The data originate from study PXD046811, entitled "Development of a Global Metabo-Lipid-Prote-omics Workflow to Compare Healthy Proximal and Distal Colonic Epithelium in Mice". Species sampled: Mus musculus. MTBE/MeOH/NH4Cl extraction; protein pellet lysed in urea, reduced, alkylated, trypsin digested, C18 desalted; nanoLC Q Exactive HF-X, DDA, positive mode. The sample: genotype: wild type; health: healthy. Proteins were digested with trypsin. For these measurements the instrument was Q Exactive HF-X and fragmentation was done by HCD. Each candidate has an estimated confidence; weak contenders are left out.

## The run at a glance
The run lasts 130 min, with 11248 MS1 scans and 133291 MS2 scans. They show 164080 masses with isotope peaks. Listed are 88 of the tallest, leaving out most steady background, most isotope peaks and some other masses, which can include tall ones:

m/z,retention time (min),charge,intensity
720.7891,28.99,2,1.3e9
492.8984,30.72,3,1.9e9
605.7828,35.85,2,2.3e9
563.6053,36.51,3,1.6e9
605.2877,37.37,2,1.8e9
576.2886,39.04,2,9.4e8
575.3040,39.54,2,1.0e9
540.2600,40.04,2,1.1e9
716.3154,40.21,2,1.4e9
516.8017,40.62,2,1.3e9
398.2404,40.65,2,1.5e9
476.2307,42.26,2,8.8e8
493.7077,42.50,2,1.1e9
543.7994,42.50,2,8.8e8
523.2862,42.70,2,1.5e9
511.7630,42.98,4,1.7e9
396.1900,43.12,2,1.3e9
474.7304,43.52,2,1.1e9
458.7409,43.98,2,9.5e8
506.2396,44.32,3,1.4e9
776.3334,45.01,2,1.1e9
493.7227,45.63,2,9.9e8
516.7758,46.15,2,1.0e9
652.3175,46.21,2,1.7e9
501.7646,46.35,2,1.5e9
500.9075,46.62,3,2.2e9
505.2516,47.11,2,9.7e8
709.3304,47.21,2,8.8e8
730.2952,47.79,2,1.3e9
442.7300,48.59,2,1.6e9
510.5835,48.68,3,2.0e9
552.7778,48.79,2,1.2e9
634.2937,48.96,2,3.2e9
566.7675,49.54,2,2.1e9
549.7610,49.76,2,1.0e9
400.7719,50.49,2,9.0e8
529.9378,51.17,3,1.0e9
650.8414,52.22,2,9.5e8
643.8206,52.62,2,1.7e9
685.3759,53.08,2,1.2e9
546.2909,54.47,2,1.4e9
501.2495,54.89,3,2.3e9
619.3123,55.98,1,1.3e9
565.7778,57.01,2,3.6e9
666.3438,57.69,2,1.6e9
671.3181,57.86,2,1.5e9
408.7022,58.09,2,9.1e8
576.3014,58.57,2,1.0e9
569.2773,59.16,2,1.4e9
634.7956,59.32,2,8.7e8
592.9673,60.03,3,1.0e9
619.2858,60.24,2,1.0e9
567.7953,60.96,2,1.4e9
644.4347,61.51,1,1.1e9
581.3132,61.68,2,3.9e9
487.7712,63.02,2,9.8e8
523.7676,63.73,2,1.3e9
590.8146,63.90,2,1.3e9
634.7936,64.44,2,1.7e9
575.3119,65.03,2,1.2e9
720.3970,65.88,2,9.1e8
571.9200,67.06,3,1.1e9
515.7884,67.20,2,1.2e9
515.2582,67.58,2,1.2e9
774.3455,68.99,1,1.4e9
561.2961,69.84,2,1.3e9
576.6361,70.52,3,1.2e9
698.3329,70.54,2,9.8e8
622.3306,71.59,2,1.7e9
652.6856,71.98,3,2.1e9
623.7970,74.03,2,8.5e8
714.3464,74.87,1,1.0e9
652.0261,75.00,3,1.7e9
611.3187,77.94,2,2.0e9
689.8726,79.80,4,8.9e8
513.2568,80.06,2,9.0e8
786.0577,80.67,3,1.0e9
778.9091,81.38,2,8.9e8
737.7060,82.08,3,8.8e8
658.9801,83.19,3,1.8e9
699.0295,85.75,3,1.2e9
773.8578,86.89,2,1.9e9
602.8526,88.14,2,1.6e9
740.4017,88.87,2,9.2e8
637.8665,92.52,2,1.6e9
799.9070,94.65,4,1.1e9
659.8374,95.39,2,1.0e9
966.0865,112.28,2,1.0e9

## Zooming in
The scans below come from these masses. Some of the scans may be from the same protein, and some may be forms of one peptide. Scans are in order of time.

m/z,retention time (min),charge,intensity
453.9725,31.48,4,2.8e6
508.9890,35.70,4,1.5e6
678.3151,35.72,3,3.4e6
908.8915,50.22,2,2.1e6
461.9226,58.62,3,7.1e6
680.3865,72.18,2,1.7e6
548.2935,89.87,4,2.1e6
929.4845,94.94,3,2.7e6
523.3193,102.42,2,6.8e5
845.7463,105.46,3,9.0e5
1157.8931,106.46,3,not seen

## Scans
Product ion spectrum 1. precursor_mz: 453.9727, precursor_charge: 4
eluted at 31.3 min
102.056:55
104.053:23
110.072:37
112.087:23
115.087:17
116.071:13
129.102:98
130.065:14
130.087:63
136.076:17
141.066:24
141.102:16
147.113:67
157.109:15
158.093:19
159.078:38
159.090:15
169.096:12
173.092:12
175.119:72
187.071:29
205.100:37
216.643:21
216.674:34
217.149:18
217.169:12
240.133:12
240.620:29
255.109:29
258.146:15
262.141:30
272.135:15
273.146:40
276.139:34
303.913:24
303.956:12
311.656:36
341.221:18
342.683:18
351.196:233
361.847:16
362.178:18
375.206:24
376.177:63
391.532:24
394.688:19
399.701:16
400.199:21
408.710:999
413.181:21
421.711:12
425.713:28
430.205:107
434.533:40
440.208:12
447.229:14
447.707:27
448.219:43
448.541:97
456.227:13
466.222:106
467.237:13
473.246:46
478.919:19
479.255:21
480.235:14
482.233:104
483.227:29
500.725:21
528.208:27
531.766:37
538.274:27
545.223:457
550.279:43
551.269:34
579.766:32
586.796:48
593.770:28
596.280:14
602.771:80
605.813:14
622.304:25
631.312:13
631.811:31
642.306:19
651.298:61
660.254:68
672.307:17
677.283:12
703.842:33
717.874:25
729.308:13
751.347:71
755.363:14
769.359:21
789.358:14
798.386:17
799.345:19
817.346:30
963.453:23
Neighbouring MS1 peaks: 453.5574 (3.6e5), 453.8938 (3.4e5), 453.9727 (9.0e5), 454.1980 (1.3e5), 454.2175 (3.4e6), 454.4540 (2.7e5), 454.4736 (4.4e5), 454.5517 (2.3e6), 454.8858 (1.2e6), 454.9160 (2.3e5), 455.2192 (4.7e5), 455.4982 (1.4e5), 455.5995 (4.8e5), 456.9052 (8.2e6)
Matched peaks: y1 +K at 147.113, y8 at 963.453, y8++ at 482.233, y9++ +V at 531.766, y10++ +E at 596.280, y11++ +A at 631.811, b3++ +HRD at 205.100, b4 +A at 480.235, b4++ at 240.620, b5 +A at 551.269, b5++ at 276.139, b6 +A at 622.304, b6++ at 311.656, b7 +E at 751.347, b7++ at 376.177, b8++ +V at 425.713, b13++ at 703.842, b14++ +M at 769.359, y1-H2O at 129.102, y1-NH3 at 130.087, y2-H2O at 258.146, y2-NH3++ at 130.065, b11-H2O++ at 586.796, imm E at 102.056, imm M at 104.053, imm H at 110.072, imm R-NH3 at 112.087
Match: HRDAAAEVPSRDTMEK, 99%
Source protein: Chromogranin-A (Chga, P26339)

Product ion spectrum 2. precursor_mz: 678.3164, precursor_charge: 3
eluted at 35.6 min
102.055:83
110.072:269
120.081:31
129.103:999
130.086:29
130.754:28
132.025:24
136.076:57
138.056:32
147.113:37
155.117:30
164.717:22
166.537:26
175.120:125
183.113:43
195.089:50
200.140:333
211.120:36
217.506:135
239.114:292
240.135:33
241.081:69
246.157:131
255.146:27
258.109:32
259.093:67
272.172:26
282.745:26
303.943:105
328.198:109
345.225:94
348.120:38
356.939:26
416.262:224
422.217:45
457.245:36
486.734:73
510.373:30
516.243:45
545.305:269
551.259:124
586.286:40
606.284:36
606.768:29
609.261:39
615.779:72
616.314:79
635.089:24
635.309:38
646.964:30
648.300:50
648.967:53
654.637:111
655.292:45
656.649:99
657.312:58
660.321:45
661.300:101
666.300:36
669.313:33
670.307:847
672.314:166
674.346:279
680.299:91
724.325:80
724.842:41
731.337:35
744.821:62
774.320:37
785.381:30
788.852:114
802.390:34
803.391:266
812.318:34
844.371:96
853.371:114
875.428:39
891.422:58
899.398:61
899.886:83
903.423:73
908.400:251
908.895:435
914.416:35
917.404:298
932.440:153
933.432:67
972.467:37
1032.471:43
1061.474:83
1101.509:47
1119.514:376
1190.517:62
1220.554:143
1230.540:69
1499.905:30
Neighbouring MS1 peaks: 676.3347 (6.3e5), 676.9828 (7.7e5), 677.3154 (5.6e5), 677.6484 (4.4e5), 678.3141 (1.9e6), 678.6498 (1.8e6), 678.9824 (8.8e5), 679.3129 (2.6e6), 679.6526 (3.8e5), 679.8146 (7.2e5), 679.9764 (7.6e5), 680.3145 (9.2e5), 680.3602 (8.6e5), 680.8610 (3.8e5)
Matched peaks: y1 +R at 175.120, y2 +A at 246.157, y3 +V at 345.225, y4 +A at 416.262, y5 +E at 545.305, y6 +E at 674.346, y7 +E at 803.391, y8 +E at 932.440, y9 +E at 1061.474, y10 +E at 1190.517, y12++ +KE at 724.325, y13++ +E at 788.852, y14++ +E at 853.371, y15++ +Q at 917.404, y16+++ +K at 654.637, b2 +AK at 200.140, b3 +Q at 328.198, b4 +E at 457.245, b5 +E at 586.286, b7++ +KE at 422.217, b8 +E at 972.467, b8++ at 486.734, b9 +E at 1101.509, b9++ at 551.259, b10 +E at 1230.540, b10++ at 615.779, b11++ +E at 680.299, b12++ +E at 744.821, y7-H2O at 785.381, y8-H2O at 914.416, y14-H2O++ at 844.371, y15-H2O++ at 908.400, y15-NH3++ at 908.895, b2-NH3 at 183.113, b10-H2O++ at 606.768, parent-H2O+++ at 672.314, EE-H2O internal at 241.081, QE internal at 258.109, EE internal at 259.093, imm E at 102.055
Match: AKQEEKEEEEEEEAVAR, 99%
Source protein: Chromogranin-A (Chga, P26339)

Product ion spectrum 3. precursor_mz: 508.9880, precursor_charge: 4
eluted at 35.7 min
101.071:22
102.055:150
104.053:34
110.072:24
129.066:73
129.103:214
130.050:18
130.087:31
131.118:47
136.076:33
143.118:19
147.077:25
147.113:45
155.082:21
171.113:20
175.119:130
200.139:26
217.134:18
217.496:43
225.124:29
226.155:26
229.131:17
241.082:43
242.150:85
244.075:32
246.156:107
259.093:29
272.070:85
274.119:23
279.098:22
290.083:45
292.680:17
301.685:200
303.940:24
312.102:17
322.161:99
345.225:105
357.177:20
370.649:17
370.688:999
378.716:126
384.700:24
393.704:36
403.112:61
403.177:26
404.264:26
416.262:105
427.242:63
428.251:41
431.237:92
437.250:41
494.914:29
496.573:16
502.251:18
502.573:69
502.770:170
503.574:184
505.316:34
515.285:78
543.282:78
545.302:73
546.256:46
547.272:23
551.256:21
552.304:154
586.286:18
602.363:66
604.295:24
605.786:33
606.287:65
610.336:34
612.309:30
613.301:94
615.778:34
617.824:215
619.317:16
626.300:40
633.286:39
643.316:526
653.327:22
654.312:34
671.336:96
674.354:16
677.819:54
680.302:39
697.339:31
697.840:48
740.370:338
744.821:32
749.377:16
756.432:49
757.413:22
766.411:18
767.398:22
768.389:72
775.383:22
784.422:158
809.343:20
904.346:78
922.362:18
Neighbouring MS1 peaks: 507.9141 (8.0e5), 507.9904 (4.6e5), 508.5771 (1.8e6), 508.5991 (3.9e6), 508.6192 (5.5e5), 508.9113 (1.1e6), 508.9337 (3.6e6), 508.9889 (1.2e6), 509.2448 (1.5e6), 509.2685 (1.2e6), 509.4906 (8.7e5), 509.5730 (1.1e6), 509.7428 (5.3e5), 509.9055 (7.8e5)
Same neutral mass as scan 2, at another charge and at about the same time. Recurring here: that scan's b11++, b12++, y1, y2, y3, y4, y5 and y6.
Matched peaks: y1 +R at 175.119, y2 +A at 246.156, y3 +V at 345.225, y4 +A at 416.262, y5 +E at 545.302, y6 +E at 674.354, b2 +AK at 200.139, b5 +QEE at 586.286, b9++ at 551.256, b10++ +E at 615.778, b11++ +E at 680.302, b12++ +E at 744.821, b13++ +E at 809.343, y2-NH3 at 229.131, imm Q at 101.071, imm E at 102.055
Match: AKQEEKEEEEEEEAVAR, 90%
Source protein: Chromogranin-A (Chga, P26339)

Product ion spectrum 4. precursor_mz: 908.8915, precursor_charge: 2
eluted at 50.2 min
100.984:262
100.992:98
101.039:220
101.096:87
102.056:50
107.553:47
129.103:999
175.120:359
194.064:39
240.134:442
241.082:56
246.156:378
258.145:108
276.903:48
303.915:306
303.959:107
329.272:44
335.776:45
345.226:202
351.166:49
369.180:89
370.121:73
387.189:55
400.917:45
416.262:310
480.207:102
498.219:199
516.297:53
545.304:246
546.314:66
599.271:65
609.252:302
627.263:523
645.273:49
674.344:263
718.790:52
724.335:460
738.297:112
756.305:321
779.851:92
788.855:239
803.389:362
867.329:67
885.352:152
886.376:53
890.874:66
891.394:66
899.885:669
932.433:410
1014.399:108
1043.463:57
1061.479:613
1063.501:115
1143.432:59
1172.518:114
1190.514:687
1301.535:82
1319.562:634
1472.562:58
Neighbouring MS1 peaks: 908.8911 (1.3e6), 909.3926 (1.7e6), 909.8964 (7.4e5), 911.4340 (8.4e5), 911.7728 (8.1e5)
Against scan 3, this peptide measures about 216.15 Da lighter. The peaks in common include that scan's y1, y2, y3, y4, y5 and y6. Shifted by that mass: that scan's b5 to 370.121 (b3 here).
Matched peaks: y1 +R at 175.120, y2 +A at 246.156, y3 +V at 345.226, y4 +A at 416.262, y5 +E at 545.304, y6 +E at 674.344, y7 +E at 803.389, y8 +E at 932.433, y9 +E at 1061.479, y10 +E at 1190.514, y11 +E at 1319.562, y12++ +K at 724.335, y13++ +E at 788.855, b2 +(-17.03)-QE at 241.082, b3 +E at 370.121, b4 +K at 498.219, b5 +E at 627.263, b6 +E at 756.305, b7 +E at 885.352, b8 +E at 1014.399, b9 +E at 1143.432, b12 +EEA at 1472.562, y9-H2O at 1043.463, y10-H2O at 1172.518, y11-H2O at 1301.535, y13-H2O++ at 779.851, b4-H2O at 480.207, b5-H2O at 609.252, b6-H2O at 738.297, b7-H2O at 867.329, a5 at 599.271, parent-H2O++ at 899.885, EK-H2O internal at 240.134, EK internal at 258.145, EEK-H2O internal at 369.180, EEK internal at 387.189, imm E at 102.056
Match: (-17.03)-QEEKEEEEEEEAVAR, 99%
Source protein: Chromogranin-A (Chga, P26339)

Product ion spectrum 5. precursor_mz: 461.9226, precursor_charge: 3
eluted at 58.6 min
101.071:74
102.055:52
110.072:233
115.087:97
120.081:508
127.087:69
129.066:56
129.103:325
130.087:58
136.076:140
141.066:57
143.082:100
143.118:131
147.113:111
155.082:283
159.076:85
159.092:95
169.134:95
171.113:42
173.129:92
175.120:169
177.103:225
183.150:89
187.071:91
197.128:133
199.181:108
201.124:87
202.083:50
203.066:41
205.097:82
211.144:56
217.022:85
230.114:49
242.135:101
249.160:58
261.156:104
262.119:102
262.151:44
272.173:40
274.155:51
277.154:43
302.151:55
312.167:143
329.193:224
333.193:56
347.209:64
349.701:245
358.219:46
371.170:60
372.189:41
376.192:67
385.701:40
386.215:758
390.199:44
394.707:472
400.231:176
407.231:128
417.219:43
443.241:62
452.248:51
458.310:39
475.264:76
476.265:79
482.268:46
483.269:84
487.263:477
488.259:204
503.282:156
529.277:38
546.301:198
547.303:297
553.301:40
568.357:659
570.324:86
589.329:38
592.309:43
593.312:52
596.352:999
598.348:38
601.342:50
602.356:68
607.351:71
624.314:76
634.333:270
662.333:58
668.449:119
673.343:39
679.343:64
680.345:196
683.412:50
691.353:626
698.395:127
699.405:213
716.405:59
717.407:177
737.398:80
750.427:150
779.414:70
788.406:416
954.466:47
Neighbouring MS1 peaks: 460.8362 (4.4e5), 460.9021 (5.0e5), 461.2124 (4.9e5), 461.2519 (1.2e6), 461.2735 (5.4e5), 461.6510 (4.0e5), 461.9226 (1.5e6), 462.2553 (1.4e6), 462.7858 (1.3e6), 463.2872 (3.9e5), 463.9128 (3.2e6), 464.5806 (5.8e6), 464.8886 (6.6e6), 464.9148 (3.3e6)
Matched peaks: y1 +R at 175.120, y3 +PG at 329.193, y4 +A at 400.231, y5 +S at 487.263, y6 +F at 634.333, y7 +G at 691.353, y8 +P at 788.406, y8++ at 394.707, b4 at 386.215, b5 +P at 483.269, b5++ at 242.135, b6 +L at 596.352, b7++ +P at 347.209, b8 +G at 750.427, y3-NH3 at 312.167, y7-H2O at 673.343, y8-H2O++ at 385.701, a4 at 358.219, a6 at 568.357, PG-CO internal at 127.087, AS-H2O internal at 141.066, PG internal at 155.082, AS internal at 159.076, GF-CO internal at 177.103, PL-CO internal at 183.150, GF internal at 205.097, PL internal at 211.144, ASA internal at 230.114, PGF internal at 302.151, imm F at 120.081
Match: RASAPLPGFSAPGR, 99%
Source protein: Heat shock protein beta-6 (Hspb6, Q5EBG6)
Looks chimeric with: LKEAQLPVIENK/3 at m/z 461.27, with y1 at 147.113, y2 at 261.156, y3 at 390.199, y4 at 503.282, b5 at 570.324, y5 at 602.356, b6 at 683.412, y6 at 699.405

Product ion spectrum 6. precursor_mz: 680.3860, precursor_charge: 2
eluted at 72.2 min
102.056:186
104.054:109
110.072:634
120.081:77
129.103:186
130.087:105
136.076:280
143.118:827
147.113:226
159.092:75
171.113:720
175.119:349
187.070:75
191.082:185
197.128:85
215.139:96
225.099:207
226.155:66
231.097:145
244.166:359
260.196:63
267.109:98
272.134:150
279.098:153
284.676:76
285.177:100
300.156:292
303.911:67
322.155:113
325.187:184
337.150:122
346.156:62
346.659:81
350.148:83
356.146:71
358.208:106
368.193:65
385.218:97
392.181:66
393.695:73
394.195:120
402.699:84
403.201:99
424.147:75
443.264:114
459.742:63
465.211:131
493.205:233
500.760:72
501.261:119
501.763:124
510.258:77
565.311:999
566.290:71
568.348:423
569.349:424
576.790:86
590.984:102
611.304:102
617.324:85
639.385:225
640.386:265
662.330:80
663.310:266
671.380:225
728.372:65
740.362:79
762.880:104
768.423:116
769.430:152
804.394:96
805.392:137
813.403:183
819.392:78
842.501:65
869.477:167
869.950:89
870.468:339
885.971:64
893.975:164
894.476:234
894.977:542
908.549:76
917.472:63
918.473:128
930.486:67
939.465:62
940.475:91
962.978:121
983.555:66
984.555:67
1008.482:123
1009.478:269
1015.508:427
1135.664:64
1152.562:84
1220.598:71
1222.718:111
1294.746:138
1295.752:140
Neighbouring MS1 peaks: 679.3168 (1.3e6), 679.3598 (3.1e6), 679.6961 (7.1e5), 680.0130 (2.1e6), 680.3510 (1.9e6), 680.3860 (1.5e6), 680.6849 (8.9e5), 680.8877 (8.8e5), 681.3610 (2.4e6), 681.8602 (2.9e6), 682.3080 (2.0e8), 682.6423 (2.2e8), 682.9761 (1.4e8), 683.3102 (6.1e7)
Matched peaks: y1 +K at 147.113, y2 +L at 260.196, y8 at 908.549, y10 +NL at 1135.664, y10++ at 568.348, y11 +S at 1222.718, b2 +HS at 225.099, b6 at 728.372, y1-H2O at 129.103, y1-NH3 at 130.087, parent-H2O++ at 671.380, imm H at 110.072, imm Y at 136.076
Match: HSNLYLVATTLK, 90%
Source protein: AP-1 complex subunit mu-2 (Ap1m2, Q9WVP1)

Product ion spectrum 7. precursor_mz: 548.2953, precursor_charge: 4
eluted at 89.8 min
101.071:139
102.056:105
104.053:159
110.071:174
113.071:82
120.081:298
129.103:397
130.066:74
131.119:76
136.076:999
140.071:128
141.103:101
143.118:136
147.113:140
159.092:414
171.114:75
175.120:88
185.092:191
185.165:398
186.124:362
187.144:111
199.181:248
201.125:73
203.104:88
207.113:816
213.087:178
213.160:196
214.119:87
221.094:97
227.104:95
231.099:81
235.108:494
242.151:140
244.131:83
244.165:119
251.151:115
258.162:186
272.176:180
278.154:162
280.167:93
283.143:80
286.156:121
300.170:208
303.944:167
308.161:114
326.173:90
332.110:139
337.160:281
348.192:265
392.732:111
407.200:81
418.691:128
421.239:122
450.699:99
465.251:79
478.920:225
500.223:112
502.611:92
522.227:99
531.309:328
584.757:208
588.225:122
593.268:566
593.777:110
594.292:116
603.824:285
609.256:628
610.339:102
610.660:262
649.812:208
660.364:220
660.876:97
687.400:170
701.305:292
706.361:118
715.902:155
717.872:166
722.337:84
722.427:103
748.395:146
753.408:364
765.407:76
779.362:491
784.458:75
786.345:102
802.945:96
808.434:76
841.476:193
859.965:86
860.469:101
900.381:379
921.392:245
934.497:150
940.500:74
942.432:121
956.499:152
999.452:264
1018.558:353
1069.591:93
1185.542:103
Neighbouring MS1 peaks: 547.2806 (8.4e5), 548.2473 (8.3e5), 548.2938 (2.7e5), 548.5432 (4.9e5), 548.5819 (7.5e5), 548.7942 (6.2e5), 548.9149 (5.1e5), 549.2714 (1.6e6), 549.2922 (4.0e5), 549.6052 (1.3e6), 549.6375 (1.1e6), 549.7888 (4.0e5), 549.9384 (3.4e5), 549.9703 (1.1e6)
Matched peaks: y1 +K at 147.113, y2 +P at 244.165, y4 +MR at 531.309, y6 +GV at 687.400, y7 +P at 784.458, y7++ at 392.732, y8 +G at 841.476, y8++ at 421.239, y9 +D at 956.499, y10 +L at 1069.591, y11++ +H at 603.824, y12++ +I at 660.364, y13++ +W at 753.408, y13+++ at 502.611, y14++ +V at 802.945, y15++ +N at 859.965, b2 +ET at 231.099, y1-H2O at 129.103, b2-H2O at 213.087, b3-H2O at 326.173, a1 at 102.056, a2 at 203.104, imm Q at 101.071, imm M at 104.053, imm H at 110.071, imm W at 159.092, y15++ M+1 at 860.469
Match: ETLQNVWIHLDGPGVMRPK, 99%
Source protein: Coagulation factor XIII A chain (F13a1, Q8BH61)
Looks chimeric with: GMDHFLYGLSDEMK/3 at m/z 548.25, with y2 at 278.154, y3 at 407.200, y4 at 522.227, b5 at 588.225, y5 at 609.256, y6 at 722.337, y7 at 779.362, b8 at 921.392, y8 at 942.432

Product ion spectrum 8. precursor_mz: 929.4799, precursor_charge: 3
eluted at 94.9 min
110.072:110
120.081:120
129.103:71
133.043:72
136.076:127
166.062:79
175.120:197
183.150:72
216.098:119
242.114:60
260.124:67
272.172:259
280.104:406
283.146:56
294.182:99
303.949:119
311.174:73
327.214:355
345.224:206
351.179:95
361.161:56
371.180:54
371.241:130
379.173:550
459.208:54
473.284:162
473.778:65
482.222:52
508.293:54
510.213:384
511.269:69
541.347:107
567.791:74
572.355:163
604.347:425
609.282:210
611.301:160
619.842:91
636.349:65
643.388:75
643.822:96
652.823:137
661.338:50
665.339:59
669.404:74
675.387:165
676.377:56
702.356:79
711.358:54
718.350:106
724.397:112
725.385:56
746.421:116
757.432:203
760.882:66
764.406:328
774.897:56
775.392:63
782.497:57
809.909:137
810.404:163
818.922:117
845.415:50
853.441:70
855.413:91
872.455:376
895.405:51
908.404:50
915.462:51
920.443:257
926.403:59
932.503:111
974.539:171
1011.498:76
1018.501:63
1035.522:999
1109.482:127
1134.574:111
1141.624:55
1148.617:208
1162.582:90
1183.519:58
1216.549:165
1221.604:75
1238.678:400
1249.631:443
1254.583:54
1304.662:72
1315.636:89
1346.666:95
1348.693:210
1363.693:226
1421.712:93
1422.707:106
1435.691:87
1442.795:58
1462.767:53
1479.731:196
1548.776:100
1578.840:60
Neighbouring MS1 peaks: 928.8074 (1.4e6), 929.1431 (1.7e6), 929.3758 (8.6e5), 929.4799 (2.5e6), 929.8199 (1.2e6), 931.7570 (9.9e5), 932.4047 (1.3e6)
Matched peaks: y1 +R at 175.120, y2 +P at 272.172, y3 +V at 371.241, y5 +GL at 541.347, y6 +Q at 669.404, y7 +L at 782.497, y10 +TEE at 1141.624, y11 +P at 1238.678, y11++ at 619.842, y12++ +L at 676.377, b3 +RAV at 327.214, b10++ at 511.269, b12 +AE at 1221.604, b12++ at 611.301, b14 +VD at 1435.691, b14++ at 718.350, b15 +L at 1548.776, b15++ at 774.897, y13-NH3++ at 725.385, b24-NH3++ at 1249.631, VPP internal at 294.182, b15++ M+1 at 775.392
Match: RAVPPNNSNAAEVDLPTEELQGLVPR, 90%
Source protein: Coagulation factor XIII A chain (F13a1, Q8BH61)

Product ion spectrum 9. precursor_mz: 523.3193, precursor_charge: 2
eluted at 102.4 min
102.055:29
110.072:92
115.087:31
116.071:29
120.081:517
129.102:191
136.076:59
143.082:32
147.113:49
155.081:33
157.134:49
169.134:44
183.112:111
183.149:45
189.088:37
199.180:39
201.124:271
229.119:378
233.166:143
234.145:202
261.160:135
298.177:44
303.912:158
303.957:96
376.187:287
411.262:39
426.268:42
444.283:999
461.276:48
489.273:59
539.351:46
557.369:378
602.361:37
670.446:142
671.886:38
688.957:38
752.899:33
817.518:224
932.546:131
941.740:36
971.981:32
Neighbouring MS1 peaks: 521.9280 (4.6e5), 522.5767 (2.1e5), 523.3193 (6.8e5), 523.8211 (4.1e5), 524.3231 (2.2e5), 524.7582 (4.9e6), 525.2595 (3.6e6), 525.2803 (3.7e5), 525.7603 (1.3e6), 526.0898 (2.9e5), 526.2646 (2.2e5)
Matched peaks: y1 +K at 147.113, y2 +S at 234.145, y4 +PL at 444.283, y5 +I at 557.369, y6 +L at 670.446, y7 +F at 817.518, y8 +D at 932.546, b2 +LD at 229.119, b3 +F at 376.187, b4 +L at 489.273, b5 +I at 602.361, y1-H2O at 129.102, y4-H2O at 426.268, y5-H2O at 539.351, a2 at 201.124, a4 at 461.276, FL-CO internal at 233.166, FL internal at 261.160, PLS internal at 298.177, IPLS internal at 411.262, imm F at 120.081
Match: LDFLIPLSK, 99%
Source protein: Glutamate--cysteine ligase catalytic subunit (Gclc, P97494)

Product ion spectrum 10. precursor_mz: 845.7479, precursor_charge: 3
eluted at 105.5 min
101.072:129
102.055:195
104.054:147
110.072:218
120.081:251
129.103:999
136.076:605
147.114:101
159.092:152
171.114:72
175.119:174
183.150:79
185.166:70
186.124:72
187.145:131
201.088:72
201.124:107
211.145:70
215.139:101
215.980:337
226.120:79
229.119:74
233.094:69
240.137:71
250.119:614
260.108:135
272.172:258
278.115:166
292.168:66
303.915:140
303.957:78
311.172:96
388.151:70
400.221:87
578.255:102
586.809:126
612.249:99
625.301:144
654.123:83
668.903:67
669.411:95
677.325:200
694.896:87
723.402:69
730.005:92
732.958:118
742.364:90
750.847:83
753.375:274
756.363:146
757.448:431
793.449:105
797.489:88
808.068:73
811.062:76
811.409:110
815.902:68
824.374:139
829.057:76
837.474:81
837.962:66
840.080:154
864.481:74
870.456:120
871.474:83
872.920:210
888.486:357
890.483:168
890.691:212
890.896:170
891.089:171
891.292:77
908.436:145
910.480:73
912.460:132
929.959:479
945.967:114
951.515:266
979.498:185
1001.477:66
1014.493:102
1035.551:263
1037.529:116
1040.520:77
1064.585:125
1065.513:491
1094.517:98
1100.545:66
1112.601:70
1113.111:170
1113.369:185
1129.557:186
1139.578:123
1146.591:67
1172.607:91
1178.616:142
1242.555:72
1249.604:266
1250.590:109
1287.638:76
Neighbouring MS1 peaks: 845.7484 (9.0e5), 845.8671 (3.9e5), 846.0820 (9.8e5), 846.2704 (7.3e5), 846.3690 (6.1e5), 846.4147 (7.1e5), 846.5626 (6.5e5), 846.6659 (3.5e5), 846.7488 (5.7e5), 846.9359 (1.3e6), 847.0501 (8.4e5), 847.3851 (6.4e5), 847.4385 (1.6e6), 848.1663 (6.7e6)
Matched peaks: y1 +R at 175.119, y6 at 757.448, y7 +M at 888.486, y8 +F at 1035.551, y9 +H at 1172.607, y9++ at 586.809, y10 +D at 1287.638, y13++ +TEI at 815.902, y15++ +PM at 929.959, y16++ +V at 979.498, y18++ +GD at 1065.513, y19++ +K at 1129.557, y19+++ at 753.375, b2 +NY at 278.115, b5 +KGD at 578.255, b6 +V at 677.325, b13++ at 750.847, b14++ +F at 824.374, y14-NH3++ at 872.920, b2-H2O at 260.108, b7-H2O at 756.363, a2 at 250.119, parent-NH3+++ at 840.080, KGDV internal at 400.221, imm Q at 101.072, imm E at 102.055, imm M at 104.054, imm H at 110.072, imm F at 120.081, imm Y at 136.076
Match: NYKGDVPMTEIDHFMPLLMQR, 99%
Source protein: AP-1 complex subunit mu-2 (Ap1m2, Q9WVP1)

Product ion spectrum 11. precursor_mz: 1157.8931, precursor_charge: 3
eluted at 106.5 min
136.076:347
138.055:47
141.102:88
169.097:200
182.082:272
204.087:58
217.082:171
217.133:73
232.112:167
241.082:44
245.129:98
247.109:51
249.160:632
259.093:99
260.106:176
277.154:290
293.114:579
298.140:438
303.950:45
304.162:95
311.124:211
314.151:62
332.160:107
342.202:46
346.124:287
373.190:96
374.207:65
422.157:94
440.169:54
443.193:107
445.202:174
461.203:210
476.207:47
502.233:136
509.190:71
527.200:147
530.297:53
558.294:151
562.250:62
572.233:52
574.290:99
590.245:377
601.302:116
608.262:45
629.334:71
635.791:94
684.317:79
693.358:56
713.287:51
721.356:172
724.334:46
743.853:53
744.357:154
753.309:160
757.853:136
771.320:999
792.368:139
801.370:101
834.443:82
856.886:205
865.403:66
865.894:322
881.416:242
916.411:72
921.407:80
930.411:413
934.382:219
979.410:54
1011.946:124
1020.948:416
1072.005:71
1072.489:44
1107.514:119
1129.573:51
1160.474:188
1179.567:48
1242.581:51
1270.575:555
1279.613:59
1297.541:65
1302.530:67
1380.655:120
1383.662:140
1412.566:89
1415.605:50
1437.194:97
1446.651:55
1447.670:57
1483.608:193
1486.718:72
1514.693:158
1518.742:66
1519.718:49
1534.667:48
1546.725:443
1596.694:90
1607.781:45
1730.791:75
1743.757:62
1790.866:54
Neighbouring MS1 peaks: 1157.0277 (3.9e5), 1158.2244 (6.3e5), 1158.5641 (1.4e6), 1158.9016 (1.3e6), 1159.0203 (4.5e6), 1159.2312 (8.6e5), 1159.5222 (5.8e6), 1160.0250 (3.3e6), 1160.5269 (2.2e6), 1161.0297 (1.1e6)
Matched peaks: -
Match: unassigned

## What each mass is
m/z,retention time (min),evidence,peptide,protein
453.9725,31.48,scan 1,HRDAAAEVPSRDTMEK,Chga
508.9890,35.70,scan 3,AKQEEKEEEEEEEAVAR,Chga
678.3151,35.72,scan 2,AKQEEKEEEEEEEAVAR,Chga
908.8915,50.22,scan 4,(-17.03)-QEEKEEEEEEEAVAR,Chga
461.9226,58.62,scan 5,RASAPLPGFSAPGR,Hspb6
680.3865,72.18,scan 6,HSNLYLVATTLK,Ap1m2
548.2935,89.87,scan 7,ETLQNVWIHLDGPGVMRPK,F13a1
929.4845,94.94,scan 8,RAVPPNNSNAAEVDLPTEELQGLVPR,F13a1
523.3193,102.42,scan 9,LDFLIPLSK,Gclc
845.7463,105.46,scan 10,NYKGDVPMTEIDHFMPLLMQR,Ap1m2
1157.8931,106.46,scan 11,no label,-

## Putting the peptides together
- Scans 1, 2, 3 and 4: 3 peptides of Chromogranin-A (Chga, P26339). These scans cover residues 137-152 and 233-249 of its 463 residues.
- Scans 6 and 10: 2 peptides of AP-1 complex subunit mu-2 (Ap1m2, Q9WVP1). These scans cover residues 20-40 and 62-73 of its 423 residues.
- Scans 7 and 8: 2 peptides of Coagulation factor XIII A chain (F13a1, Q8BH61). These scans cover residues 13-38 and 659-677 of its 732 residues.